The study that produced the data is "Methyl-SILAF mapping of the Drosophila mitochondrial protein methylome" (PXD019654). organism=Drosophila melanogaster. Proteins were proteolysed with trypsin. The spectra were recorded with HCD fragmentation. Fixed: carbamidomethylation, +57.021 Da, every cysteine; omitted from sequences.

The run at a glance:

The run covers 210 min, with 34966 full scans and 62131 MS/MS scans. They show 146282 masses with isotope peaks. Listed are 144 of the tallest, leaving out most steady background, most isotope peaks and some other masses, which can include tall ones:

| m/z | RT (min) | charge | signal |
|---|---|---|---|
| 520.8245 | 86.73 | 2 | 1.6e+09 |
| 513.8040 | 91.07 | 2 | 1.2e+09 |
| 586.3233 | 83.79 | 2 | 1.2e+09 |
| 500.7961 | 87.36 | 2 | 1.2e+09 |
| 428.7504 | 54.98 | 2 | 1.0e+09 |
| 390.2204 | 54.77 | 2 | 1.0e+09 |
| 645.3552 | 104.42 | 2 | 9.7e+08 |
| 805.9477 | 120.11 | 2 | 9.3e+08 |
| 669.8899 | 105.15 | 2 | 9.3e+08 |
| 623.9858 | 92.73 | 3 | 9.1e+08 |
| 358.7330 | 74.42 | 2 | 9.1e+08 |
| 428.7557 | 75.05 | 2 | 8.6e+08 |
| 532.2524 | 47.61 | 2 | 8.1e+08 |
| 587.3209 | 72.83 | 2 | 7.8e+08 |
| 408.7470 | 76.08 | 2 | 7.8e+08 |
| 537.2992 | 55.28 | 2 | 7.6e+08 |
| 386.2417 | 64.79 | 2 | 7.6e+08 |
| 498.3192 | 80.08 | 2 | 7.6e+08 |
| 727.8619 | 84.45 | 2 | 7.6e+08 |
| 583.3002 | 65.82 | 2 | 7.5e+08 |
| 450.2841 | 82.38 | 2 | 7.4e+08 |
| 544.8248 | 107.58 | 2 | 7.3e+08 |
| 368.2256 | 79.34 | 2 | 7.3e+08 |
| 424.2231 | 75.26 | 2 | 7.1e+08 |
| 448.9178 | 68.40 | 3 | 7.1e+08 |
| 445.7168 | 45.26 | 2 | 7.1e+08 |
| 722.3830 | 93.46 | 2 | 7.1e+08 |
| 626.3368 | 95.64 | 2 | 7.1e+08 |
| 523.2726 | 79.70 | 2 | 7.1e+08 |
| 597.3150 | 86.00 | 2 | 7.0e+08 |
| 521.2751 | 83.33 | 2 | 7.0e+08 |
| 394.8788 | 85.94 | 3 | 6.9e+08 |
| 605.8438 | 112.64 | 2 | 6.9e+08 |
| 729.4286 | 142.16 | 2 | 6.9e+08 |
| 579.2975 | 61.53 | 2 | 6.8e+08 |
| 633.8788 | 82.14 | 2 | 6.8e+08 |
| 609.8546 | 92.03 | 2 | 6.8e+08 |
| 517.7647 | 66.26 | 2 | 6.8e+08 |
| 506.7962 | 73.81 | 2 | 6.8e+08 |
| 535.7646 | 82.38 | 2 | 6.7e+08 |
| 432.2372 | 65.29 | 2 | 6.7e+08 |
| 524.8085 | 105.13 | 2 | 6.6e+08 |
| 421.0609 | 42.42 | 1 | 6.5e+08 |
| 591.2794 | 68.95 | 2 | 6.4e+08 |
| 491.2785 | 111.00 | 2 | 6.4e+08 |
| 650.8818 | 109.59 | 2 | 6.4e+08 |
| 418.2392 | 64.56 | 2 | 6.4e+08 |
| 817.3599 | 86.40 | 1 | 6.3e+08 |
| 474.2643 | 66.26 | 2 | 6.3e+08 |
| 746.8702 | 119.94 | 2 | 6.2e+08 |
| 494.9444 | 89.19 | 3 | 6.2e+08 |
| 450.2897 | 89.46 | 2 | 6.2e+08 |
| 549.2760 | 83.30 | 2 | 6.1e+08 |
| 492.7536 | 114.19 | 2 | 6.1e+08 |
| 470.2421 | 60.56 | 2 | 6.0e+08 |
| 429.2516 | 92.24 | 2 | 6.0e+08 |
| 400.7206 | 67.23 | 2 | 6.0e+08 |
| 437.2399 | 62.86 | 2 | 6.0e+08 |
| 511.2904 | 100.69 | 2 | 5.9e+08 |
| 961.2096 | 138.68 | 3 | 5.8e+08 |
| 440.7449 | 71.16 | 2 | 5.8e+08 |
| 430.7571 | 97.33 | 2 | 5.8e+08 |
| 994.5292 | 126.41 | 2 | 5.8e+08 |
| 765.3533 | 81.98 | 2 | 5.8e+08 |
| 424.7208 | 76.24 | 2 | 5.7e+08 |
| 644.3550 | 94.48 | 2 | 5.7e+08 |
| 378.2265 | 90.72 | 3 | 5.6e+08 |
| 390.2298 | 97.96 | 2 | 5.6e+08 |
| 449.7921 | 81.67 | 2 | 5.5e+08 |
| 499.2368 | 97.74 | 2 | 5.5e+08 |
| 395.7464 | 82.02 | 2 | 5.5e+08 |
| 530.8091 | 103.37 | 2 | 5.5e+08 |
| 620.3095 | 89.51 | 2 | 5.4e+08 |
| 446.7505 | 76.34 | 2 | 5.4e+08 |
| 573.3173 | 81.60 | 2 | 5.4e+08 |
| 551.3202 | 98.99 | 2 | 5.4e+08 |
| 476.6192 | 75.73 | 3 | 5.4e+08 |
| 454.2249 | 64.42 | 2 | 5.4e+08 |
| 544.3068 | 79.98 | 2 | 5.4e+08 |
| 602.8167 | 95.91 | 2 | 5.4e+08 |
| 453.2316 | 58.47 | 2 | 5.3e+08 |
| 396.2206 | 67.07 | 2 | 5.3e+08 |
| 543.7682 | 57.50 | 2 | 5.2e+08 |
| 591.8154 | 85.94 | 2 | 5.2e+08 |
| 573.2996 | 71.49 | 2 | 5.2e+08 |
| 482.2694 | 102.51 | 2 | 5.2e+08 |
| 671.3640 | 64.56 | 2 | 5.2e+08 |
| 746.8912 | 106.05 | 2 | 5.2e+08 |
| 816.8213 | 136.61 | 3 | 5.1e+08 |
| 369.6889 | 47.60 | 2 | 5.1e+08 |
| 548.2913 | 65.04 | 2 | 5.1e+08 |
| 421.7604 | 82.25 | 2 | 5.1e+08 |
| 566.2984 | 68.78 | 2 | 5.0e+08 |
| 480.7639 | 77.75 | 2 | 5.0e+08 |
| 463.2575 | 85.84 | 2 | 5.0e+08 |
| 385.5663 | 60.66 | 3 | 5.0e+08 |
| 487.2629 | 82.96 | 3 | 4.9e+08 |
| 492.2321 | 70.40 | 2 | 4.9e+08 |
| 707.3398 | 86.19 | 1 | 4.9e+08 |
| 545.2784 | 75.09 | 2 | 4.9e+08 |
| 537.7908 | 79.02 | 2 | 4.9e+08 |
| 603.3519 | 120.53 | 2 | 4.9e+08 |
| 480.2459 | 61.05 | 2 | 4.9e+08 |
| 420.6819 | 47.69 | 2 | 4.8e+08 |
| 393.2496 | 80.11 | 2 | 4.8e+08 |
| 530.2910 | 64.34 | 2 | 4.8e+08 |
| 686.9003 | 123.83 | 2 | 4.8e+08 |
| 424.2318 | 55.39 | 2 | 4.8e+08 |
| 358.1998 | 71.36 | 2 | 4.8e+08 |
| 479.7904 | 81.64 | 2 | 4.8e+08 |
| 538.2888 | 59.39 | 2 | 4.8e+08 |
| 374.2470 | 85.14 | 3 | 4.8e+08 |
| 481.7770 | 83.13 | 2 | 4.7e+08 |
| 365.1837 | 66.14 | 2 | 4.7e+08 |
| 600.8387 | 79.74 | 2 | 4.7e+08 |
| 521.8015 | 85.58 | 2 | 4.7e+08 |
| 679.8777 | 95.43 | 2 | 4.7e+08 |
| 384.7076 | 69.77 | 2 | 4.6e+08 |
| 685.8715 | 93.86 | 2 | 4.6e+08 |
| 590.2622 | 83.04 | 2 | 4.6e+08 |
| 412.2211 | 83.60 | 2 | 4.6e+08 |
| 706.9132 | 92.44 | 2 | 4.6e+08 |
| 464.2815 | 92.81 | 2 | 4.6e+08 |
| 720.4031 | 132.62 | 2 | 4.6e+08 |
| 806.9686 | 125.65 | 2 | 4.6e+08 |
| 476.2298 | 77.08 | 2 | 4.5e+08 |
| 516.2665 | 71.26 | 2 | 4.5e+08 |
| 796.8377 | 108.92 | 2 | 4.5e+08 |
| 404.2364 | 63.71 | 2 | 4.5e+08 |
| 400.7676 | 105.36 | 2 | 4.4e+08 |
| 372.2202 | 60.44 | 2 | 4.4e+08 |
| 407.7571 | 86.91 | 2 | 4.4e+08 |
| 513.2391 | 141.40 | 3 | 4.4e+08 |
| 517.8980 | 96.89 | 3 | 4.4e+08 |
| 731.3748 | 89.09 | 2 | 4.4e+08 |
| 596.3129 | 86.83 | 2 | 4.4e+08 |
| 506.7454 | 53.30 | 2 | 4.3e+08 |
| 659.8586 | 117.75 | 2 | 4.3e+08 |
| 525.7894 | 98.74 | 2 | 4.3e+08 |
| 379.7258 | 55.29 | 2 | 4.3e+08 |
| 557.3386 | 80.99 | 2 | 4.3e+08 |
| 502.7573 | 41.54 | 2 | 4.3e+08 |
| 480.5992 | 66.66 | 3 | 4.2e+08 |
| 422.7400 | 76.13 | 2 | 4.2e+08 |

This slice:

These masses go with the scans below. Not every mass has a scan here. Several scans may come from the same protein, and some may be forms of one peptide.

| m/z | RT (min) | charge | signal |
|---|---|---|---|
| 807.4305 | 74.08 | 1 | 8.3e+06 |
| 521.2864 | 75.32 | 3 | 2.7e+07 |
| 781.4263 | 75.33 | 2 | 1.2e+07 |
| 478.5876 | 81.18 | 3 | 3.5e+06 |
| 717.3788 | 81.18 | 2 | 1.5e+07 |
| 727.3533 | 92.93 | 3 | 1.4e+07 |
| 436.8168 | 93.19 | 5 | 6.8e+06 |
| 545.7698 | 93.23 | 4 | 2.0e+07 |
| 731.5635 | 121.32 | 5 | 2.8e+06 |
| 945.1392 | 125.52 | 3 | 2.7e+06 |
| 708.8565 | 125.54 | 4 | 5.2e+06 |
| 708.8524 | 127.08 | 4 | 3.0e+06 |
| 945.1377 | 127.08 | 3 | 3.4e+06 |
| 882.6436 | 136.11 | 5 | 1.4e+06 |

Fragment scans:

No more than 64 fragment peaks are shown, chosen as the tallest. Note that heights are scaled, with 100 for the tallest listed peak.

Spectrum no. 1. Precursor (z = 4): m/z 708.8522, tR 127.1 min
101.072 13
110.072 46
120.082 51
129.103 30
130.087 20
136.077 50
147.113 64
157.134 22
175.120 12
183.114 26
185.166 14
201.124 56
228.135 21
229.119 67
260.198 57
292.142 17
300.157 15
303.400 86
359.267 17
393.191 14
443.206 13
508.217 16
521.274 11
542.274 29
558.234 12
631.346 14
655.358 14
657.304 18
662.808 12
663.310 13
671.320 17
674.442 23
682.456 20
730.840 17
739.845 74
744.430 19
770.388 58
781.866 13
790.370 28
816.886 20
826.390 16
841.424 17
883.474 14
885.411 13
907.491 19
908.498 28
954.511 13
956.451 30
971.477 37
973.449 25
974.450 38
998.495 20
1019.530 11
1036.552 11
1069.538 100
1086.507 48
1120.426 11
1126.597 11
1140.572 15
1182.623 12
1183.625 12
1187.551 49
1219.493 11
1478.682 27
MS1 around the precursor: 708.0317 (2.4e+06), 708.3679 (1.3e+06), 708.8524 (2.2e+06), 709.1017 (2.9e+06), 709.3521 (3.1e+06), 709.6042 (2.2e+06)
Peptide call: IDFGTHVIDALATPGHTN[+0.9840]GCMTYVIK
Posterior probability: 0.99
From: Persulfide dioxygenase ETHE1, mitochondrial (CG30022;CG30023, Q86PD3)
Labelled peaks: imm. H (110.072) | imm. F (120.082) | y1-H2O (129.103) | y1-NH3 (130.087) | imm. Y (136.077) | y1 (147.113) | a2 (201.124) | b2 (229.119) | y2 (260.198) | int PGH (292.142) | int IDA (300.157) | y3 (359.267) | int TPGH (393.191) | int FGTH (443.206) | int PGHTN[+0.9840] (508.217) | y11 2+ (662.808) | y11 2+ isotope (663.310) | b6 (671.320) | y13-H2O 2+ (730.840) | y13 2+ (739.845) | b7 (770.388) | y14 2+ (790.370) | y15-H2O 2+ (816.886) | b8 (883.474) | y8 (971.477) | b9 (998.495) | b10 (1069.538) | y9 (1086.507) | b11 (1182.623) | b11 isotope (1183.625) | y10 (1187.551) | y13 (1478.682)

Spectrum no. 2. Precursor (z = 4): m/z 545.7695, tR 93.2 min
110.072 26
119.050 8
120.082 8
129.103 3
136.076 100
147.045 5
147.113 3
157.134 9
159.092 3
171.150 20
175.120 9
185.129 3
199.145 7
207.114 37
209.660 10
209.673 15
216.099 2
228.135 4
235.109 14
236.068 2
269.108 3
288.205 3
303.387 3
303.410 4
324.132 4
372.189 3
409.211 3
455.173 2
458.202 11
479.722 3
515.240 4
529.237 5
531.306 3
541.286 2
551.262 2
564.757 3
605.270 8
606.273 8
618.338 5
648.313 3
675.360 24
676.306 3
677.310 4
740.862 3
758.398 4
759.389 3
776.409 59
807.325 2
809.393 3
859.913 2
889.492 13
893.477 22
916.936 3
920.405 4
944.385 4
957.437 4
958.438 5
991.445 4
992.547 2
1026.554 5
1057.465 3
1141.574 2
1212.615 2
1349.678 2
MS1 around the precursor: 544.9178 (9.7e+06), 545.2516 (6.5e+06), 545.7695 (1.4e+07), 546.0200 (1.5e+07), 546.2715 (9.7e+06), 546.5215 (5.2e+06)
Peptide call: YAINTHMHADHITGSGWLR
Posterior probability: 0.99
From: Persulfide dioxygenase ETHE1, mitochondrial (CG30022;CG30023, Q86PD3)
Labelled peaks: imm. H (110.072) | imm. Y (136.076) | int AI-CO (157.134) | imm. W (159.092) | y1 (175.120) | int AI (185.129) | a2 (207.114) | int NT (216.099) | int IN (228.135) | b2 (235.109) | int HM (269.108) | y2 (288.205) | int HAD (324.132) | int MHAD (455.173) | y4 (531.306) | y5 (618.338) | y6 (675.360) | y13 2+ (740.862) | y7-H2O (758.398) | y7 (776.409) | y14 2+ (809.393) | y15 2+ (859.913) | y8 (889.492) | y16 2+ (916.936) | y9 (1026.554) | y10 (1141.574) | y11 (1212.615) | y12 (1349.678)

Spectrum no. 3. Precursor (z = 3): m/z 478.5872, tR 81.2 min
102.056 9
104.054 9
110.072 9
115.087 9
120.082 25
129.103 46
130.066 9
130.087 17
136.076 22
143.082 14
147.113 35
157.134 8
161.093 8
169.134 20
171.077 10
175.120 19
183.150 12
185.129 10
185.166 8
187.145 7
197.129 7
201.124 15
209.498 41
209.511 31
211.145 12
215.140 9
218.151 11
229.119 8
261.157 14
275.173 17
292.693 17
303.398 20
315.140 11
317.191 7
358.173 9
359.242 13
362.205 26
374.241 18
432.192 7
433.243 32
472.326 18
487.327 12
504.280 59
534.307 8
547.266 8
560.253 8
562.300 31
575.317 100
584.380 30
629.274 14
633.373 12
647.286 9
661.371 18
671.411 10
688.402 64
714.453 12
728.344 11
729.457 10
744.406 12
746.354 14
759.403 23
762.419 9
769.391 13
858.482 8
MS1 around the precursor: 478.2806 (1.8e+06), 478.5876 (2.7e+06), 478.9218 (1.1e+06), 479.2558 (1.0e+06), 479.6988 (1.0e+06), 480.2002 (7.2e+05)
Peptide call: LTGCQSVIAAASGAK
Posterior probability: 0.99
From: Persulfide dioxygenase ETHE1, mitochondrial (CG30022;CG30023, Q86PD3)
Labelled peaks: int AA-CO (115.087) | y1-H2O (129.103) | y1-NH3 (130.087) | int AA (143.082) | y1 (147.113) | int IA-CO (157.134) | int IA (185.129) | a2 (187.145) | b2-H2O (197.129) | y2-NH3 (201.124) | b2 (215.140) | y2 (218.151) | y3 (275.173) | y4 (362.205) | b4 (432.192) | y5 (433.243) | y6 (504.280) | b5 (560.253) | y7 (575.317) | b6-H2O (629.274) | b6 (647.286) | y8 (688.402) | b7-H2O (728.344) | b7 (746.354)

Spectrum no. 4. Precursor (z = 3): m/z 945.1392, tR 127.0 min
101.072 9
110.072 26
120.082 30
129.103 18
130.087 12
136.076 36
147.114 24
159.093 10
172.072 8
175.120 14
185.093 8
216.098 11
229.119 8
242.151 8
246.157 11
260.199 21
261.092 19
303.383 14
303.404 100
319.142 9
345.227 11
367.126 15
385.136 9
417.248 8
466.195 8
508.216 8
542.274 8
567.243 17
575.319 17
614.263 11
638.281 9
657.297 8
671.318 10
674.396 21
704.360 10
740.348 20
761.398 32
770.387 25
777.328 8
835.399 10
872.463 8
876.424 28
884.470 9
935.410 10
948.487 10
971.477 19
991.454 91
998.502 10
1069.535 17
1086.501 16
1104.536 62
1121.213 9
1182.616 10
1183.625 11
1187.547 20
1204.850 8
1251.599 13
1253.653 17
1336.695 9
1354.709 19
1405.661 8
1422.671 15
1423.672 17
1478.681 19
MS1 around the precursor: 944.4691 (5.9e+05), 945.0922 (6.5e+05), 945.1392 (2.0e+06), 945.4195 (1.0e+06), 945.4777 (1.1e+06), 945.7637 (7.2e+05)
Peptide call: IDFGTHVIDALATPGHTN[+0.9840]GCMTYVIK selected as M+1
Posterior probability: 0.90
From: Persulfide dioxygenase ETHE1, mitochondrial (CG30022;CG30023, Q86PD3)
Labelled peaks: imm. H (110.072) | imm. F (120.082) | y1-H2O (129.103) | y1-NH3 (130.087) | imm. Y (136.076) | y1 (147.114) | b2 (229.119) | y2 (260.199) | int PGHTN[+0.9840] (508.216) | b6 (671.318) | b7 (770.387) | y8 (971.477) | b9 (998.502) | b10 (1069.535) | y9 (1086.501) | b11 (1182.616) | b11 isotope (1183.625) | y10 (1187.547) | b12 (1253.653) | b13-H2O (1336.695) | b13 (1354.709) | y13 (1478.681)

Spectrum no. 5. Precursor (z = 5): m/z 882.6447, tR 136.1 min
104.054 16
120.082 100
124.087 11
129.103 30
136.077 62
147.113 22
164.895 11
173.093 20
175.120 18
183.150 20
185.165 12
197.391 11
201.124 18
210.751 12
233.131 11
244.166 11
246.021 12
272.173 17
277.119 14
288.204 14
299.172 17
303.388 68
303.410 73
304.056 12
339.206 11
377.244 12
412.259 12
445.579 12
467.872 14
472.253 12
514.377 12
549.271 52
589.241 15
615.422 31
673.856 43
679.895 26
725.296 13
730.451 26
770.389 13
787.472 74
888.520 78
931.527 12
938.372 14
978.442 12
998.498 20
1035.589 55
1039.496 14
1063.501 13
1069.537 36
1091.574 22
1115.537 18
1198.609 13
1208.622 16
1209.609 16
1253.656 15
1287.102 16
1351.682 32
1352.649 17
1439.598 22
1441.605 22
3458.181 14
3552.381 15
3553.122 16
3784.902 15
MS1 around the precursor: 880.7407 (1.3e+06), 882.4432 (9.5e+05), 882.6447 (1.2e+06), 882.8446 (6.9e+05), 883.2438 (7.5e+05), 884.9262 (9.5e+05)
Peptide call: IDFGTHVIDALATPGHTNGCMTYVIKDQGCVFTGDTLLIR selected as M+2
Posterior probability: 0.80
Other contenders: IDFGTHVIDALATPGHTN[+0.9840]GCMTYVIKDQGCVFTGDTLLIR selected as M+1 (0.05)
The extra dalton could be deamidation or an isotope peak.
From: Persulfide dioxygenase ETHE1, mitochondrial (CG30022;CG30023, Q86PD3)
Labelled peaks (top candidate): imm. M (104.054) | imm. F (120.082) | imm. Y (136.077) | int AT (173.093) | y1 (175.120) | a2 (201.124) | y2 (288.204) | y4 (514.377) | y5 (615.422) | y6 (730.451) | b7 (770.389) | y7 (787.472) | y8 (888.520) | b9 (998.498) | y9 (1035.589) | b20 2+ (1039.496) | b10 (1069.537) | y19-NH3 2+ (1091.574) | b12 (1253.656)

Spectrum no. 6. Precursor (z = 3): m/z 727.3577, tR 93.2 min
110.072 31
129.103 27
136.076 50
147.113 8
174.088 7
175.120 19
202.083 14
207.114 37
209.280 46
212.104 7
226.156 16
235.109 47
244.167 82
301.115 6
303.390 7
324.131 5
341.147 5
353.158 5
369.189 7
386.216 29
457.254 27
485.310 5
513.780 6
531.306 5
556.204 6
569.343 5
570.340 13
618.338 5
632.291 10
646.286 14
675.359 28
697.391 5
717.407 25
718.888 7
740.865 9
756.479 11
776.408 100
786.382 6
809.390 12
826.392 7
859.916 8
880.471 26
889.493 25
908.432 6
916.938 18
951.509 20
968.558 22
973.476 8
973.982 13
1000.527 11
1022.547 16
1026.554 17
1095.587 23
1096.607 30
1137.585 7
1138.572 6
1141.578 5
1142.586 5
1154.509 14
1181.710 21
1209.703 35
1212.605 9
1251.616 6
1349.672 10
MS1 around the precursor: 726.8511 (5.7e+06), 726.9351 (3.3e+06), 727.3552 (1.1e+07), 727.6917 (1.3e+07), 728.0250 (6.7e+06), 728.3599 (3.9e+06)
Same neutral mass as scan 2, in a different charge state and at about the same time. Recurring here: scan 2's y8, y9, y10, y12, y13 2+, y14 2+, y15 2+ and y16 2+.
Peptide call: YAINTHMHADHITGSGWLR
Posterior probability: 0.99
From: Persulfide dioxygenase ETHE1, mitochondrial (CG30022;CG30023, Q86PD3)
Labelled peaks: imm. H (110.072) | imm. Y (136.076) | y1 (175.120) | a2 (207.114) | b2 (235.109) | int HAD (324.131) | int NTH (353.158) | y3-NH3 (457.254) | y9 2+ (513.780) | y4 (531.306) | y5 (618.338) | b11 2+ (646.286) | y6 (675.359) | y13 2+ (740.865) | y7 (776.408) | y14 2+ (809.390) | y15 2+ (859.916) | y8 (889.493) | y16-NH3 2+ (908.432) | y16 2+ (916.938) | y17 2+ (973.476) | y17 2+ isotope (973.982) | y9 (1026.554) | y10 (1141.578) | y10 isotope (1142.586) | b10 (1154.509) | y12 (1349.672)
Probably co-isolated: NSNDAAYFLAPNR, charge 2, m/z 726.85; its peaks: b2 (202.083) | y3 (386.216) | y5 (570.340) | y6 (717.407) | y7 (880.471) | y8 (951.509) | y9 (1022.547) | y11 (1251.616)

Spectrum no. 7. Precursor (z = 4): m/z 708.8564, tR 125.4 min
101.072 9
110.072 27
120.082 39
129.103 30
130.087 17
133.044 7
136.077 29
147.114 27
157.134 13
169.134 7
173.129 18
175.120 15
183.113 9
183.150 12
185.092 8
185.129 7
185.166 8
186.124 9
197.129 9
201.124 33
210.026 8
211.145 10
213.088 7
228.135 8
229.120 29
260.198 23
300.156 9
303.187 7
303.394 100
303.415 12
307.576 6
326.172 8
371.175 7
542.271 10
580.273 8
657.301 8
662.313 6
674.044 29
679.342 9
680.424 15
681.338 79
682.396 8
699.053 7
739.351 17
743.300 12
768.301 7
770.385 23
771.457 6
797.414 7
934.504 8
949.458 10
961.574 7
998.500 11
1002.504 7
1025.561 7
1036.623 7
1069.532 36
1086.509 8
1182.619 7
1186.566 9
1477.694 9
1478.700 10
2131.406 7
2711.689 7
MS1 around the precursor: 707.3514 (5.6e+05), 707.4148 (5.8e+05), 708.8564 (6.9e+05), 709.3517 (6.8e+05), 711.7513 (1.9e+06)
Peptide call: IDFGTHVIDALATPGHTNGCMTYVIK selected as M+1
Posterior probability: 0.90
From: Persulfide dioxygenase ETHE1, mitochondrial (CG30022;CG30023, Q86PD3)
Labelled peaks: imm. H (110.072) | imm. F (120.082) | y1-H2O (129.103) | y1-NH3 (130.087) | imm. C(cam) (133.044) | imm. Y (136.077) | y1 (147.114) | a2 (201.124) | b2 (229.120) | y2 (260.198) | int IDA (300.156) | y5-H2O 2+ (303.187) | y11 2+ (662.313) | y13 2+ (739.351) | b7 (770.385) | b9 (998.500) | b10 (1069.532) | b11 (1182.619) | y10 (1186.566) | y13 (1477.694) | y13 isotope (1478.700)

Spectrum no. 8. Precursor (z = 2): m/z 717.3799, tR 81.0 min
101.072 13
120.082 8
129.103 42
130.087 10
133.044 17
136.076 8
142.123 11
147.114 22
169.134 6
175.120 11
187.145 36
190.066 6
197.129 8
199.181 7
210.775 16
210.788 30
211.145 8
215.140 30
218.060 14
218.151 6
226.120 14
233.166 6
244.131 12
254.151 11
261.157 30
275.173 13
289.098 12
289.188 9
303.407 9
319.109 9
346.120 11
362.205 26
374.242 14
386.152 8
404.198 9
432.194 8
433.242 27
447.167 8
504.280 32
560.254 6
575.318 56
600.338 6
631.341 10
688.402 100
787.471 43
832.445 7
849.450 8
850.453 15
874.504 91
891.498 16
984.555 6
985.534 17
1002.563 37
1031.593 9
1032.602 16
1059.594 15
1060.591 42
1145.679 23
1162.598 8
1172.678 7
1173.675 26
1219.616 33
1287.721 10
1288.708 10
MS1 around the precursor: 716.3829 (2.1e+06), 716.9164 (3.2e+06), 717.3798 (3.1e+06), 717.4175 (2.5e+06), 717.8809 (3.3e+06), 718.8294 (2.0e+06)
Same neutral mass as scan 3, at another charge and at about the same time. The peaks in common include scan 3's y1, y2, y3, y4, y5, y6, y7 and y8.
Peptide call: LTGCQSVIAAASGAK
Posterior probability: 0.99
From: Persulfide dioxygenase ETHE1, mitochondrial (CG30022;CG30023, Q86PD3)
Labelled peaks: imm. Q (101.072) | y1-H2O (129.103) | y1-NH3 (130.087) | imm. C(cam) (133.044) | y1 (147.114) | a2 (187.145) | int GC-CO (190.066) | b2-H2O (197.129) | b2 (215.140) | int GC (218.060) | y2 (218.151) | b3-H2O (254.151) | y3 (275.173) | int CQ (289.098) | int TGC (319.109) | int GCQ (346.120) | y4 (362.205) | a4 (404.198) | b4 (432.194) | y5 (433.242) | int TGCQ (447.167) | y6 (504.280) | b5 (560.254) | y7 (575.318) | y8 (688.402) | y9 (787.471) | y10 (874.504) | y11-H2O (984.555) | y11-NH3 (985.534) | y11 (1002.563) | y12 (1162.598) | y13 (1219.616)
Probably co-isolated: LREYVTSPIINK, charge 2, m/z 716.91; its peaks: y2 (261.157) | y3 (374.242) | b7 (849.450) | b9 (1059.594) | b10 (1172.678)

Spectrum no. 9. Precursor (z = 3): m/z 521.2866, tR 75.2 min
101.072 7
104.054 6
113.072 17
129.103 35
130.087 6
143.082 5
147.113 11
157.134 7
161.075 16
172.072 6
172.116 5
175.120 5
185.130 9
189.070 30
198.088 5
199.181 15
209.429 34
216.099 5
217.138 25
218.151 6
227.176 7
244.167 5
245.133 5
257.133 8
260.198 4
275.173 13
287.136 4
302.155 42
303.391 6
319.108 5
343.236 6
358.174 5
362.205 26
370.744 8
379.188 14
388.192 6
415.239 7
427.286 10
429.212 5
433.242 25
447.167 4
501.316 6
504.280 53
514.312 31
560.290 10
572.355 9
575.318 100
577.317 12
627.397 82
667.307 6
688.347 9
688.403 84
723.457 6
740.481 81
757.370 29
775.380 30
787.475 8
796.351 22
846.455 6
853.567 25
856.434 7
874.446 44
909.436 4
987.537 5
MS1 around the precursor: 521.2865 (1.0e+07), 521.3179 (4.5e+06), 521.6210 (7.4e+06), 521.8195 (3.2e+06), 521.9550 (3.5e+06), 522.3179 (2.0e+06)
Compared with scan 8, the neutral mass is about 128.09 Da heavier. Recurring here: that scan's y2, y3, y4, y5, y6, y7, y8 and y9. Moved by the same mass: that scan's b2 to 343.236 (b3 here), b4 to 560.290 (b5 here), b5 to 688.347 (b6 here).
Peptide call: KLTGCQSVIAAASGAK
Posterior probability: 0.99
From: Persulfide dioxygenase ETHE1, mitochondrial (CG30022;CG30023, Q86PD3)
Labelled peaks: imm. Q (101.072) | y1-H2O (129.103) | y1-NH3 (130.087) | int AA (143.082) | y1 (147.113) | int IA-CO (157.134) | int IA (185.130) | int QS-H2O (198.088) | int QS (216.099) | y2 (218.151) | y3 (275.173) | int AASG (287.136) | int TGC (319.108) | b3 (343.236) | y4 (362.205) | b7-H2O 2+ (379.188) | b7 2+ (388.192) | b8-NH3 2+ (429.212) | y5 (433.242) | int TGCQ (447.167) | y6 (504.280) | b5 (560.290) | y7 (575.318) | b6 (688.347) | y8 (688.403) | b7-H2O (757.370) | b7 (775.380) | y9 (787.475) | a8 (846.455) | b8-H2O (856.434) | b8 (874.446) | b9 (987.537)
Probably co-isolated: GMIILNRPK, charge 2, m/z 521.32; its peaks: b2 (189.070) | y2 (244.167) | b3 (302.155) | b4 (415.239) | y4 (514.312) | y5 (627.397) | y6 (740.481) | y7 (853.567)

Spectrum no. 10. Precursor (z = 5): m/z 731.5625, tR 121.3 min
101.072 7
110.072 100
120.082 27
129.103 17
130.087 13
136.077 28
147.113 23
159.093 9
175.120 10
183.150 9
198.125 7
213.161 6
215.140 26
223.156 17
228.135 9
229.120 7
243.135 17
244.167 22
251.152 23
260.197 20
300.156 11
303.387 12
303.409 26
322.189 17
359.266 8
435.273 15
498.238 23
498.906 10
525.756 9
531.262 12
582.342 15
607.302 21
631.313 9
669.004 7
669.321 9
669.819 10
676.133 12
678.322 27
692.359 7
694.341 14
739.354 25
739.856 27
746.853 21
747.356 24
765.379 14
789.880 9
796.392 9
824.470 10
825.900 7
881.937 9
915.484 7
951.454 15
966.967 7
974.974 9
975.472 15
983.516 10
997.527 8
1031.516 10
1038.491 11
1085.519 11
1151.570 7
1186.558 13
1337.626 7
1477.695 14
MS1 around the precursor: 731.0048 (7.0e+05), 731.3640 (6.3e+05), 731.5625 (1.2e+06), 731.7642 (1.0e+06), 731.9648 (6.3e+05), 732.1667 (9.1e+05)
Peptide call: HLNEGDRIDFGTHVIDALATPGHTNGCMTYVIK selected as M+1
Posterior probability: 0.90
From: Persulfide dioxygenase ETHE1, mitochondrial (CG30022;CG30023, Q86PD3)
Labelled peaks: imm. H (110.072) | imm. F (120.082) | y1-H2O (129.103) | y1-NH3 (130.087) | imm. Y (136.077) | y1 (147.113) | int VI (213.161) | a2 (223.156) | int LN (228.135) | int ID (229.120) | b2 (251.152) | y2 (260.197) | int IDA (300.156) | y3 (359.266) | b13 3+ (498.238) | b9 2+ (525.756) | b14 3+ (531.262) | b16 3+ (607.302) | b12-H2O 2+ (669.321) | b12-NH3 2+ (669.819) | b12 2+ (678.322) | b19 3+ (692.359) | y13 2+ (739.354) | y13 2+ isotope (739.856) | b13 2+ (746.853) | b13 2+ isotope (747.356) | y14 2+ (789.880) | b14 2+ (796.392) | y16 2+ (881.937) | y18 2+ (974.974) | y18 2+ isotope (975.472) | y19 2+ (1031.516) | y9 (1085.519) | y10 (1186.558) | b12-H2O (1337.626) | y13 (1477.695)

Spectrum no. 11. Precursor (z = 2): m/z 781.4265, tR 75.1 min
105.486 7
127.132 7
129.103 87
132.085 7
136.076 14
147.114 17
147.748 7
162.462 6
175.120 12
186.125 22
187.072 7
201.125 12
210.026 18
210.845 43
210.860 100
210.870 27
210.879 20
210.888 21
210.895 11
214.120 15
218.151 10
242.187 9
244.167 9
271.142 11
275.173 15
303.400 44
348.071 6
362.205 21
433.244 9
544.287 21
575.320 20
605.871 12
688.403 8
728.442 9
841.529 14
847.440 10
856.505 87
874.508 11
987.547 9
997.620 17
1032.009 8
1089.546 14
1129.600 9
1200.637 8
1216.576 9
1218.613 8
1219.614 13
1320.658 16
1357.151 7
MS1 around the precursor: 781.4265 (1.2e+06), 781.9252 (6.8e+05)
Same neutral mass as scan 9, in a different charge state and at about the same time. Recurring here: scan 9's b9, y1, y2, y3, y4, y5, y7 and y8.
Peptide call: KLTGCQSVIAAASGAK
Posterior probability: 0.99
From: Persulfide dioxygenase ETHE1, mitochondrial (CG30022;CG30023, Q86PD3)
Labelled peaks: y1-H2O (129.103) | y1 (147.114) | y2-NH3 (201.125) | int AAA (214.120) | y2 (218.151) | b2 (242.187) | y3 (275.173) | y4 (362.205) | y5 (433.244) | y7 (575.320) | y8 (688.403) | y10-H2O (856.505) | y10 (874.508) | b9 (987.547) | b11 (1129.600) | b12 (1200.637) | y13 (1219.614) | y14 (1320.658)

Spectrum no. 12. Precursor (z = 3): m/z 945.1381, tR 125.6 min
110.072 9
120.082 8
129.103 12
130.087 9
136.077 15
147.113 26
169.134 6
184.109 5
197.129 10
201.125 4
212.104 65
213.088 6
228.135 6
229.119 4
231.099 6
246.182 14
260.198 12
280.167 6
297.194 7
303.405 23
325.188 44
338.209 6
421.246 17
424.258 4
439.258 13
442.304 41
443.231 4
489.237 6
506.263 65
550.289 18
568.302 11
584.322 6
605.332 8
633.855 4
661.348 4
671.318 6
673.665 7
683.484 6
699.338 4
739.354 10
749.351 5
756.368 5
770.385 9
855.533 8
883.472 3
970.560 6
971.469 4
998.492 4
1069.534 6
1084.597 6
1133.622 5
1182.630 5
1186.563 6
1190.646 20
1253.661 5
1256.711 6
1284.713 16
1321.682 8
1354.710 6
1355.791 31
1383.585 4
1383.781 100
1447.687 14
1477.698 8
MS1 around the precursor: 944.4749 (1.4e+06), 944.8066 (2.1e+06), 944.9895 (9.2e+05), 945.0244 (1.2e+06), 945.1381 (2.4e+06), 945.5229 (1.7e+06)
Peptide call: IDFGTHVIDALATPGHTNGCMTYVIK selected as M+2
Posterior probability: 0.99
From: Persulfide dioxygenase ETHE1, mitochondrial (CG30022;CG30023, Q86PD3)
Labelled peaks: imm. H (110.072) | imm. F (120.082) | y1-H2O (129.103) | y1-NH3 (130.087) | imm. Y (136.077) | y1 (147.113) | a2 (201.125) | b2 (229.119) | y2 (260.198) | b6 (671.318) | y13 2+ (739.354) | b7 (770.385) | b8 (883.472) | y8 (971.469) | b9 (998.492) | b10 (1069.534) | b11 (1182.630) | y10 (1186.563) | b12 (1253.661) | b13 (1354.710) | y13 (1477.698)

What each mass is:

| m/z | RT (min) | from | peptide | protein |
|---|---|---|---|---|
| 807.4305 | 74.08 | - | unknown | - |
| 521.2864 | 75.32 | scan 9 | KLTGCQSVIAAASGAK | Persulfide dioxygenase ETHE1, mitochondrial (Q86PD3) |
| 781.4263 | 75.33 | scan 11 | KLTGCQSVIAAASGAK | Persulfide dioxygenase ETHE1, mitochondrial (Q86PD3) |
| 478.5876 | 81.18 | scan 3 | LTGCQSVIAAASGAK | Persulfide dioxygenase ETHE1, mitochondrial (Q86PD3) |
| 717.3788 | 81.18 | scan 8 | LTGCQSVIAAASGAK | Persulfide dioxygenase ETHE1, mitochondrial (Q86PD3) |
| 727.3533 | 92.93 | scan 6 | YAINTHMHADHITGSGWLR | Persulfide dioxygenase ETHE1, mitochondrial (Q86PD3) |
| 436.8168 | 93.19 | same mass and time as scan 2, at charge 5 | YAINTHMHADHITGSGWLR | Persulfide dioxygenase ETHE1, mitochondrial (Q86PD3) |
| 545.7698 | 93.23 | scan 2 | YAINTHMHADHITGSGWLR | Persulfide dioxygenase ETHE1, mitochondrial (Q86PD3) |
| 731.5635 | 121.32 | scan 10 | HLNEGDRIDFGTHVIDALATPGHTNGCMTYVIK selected as M+1 | Persulfide dioxygenase ETHE1, mitochondrial (Q86PD3) |
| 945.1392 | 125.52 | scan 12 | IDFGTHVIDALATPGHTNGCMTYVIK selected as M+2 | Persulfide dioxygenase ETHE1, mitochondrial (Q86PD3) |
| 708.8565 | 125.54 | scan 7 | IDFGTHVIDALATPGHTNGCMTYVIK selected as M+1 | Persulfide dioxygenase ETHE1, mitochondrial (Q86PD3) |
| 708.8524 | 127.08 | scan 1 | IDFGTHVIDALATPGHTN[+0.9840]GCMTYVIK | Persulfide dioxygenase ETHE1, mitochondrial (Q86PD3) |
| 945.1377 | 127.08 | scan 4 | IDFGTHVIDALATPGHTN[+0.9840]GCMTYVIK selected as M+1 | Persulfide dioxygenase ETHE1, mitochondrial (Q86PD3) |
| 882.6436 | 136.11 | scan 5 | IDFGTHVIDALATPGHTNGCMTYVIKDQGCVFTGDTLLIR selected as M+2 (uncertain) | Persulfide dioxygenase ETHE1, mitochondrial (Q86PD3) |

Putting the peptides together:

- Scans 1, 2, 3, 4, 5, 6, 7, 8, 9, 10, 11 and 12: 6 peptides of Persulfide dioxygenase ETHE1, mitochondrial (CG30022;CG30023, Q86PD3). These scans cover residues 99-133 and 137-183 of its 279 residues.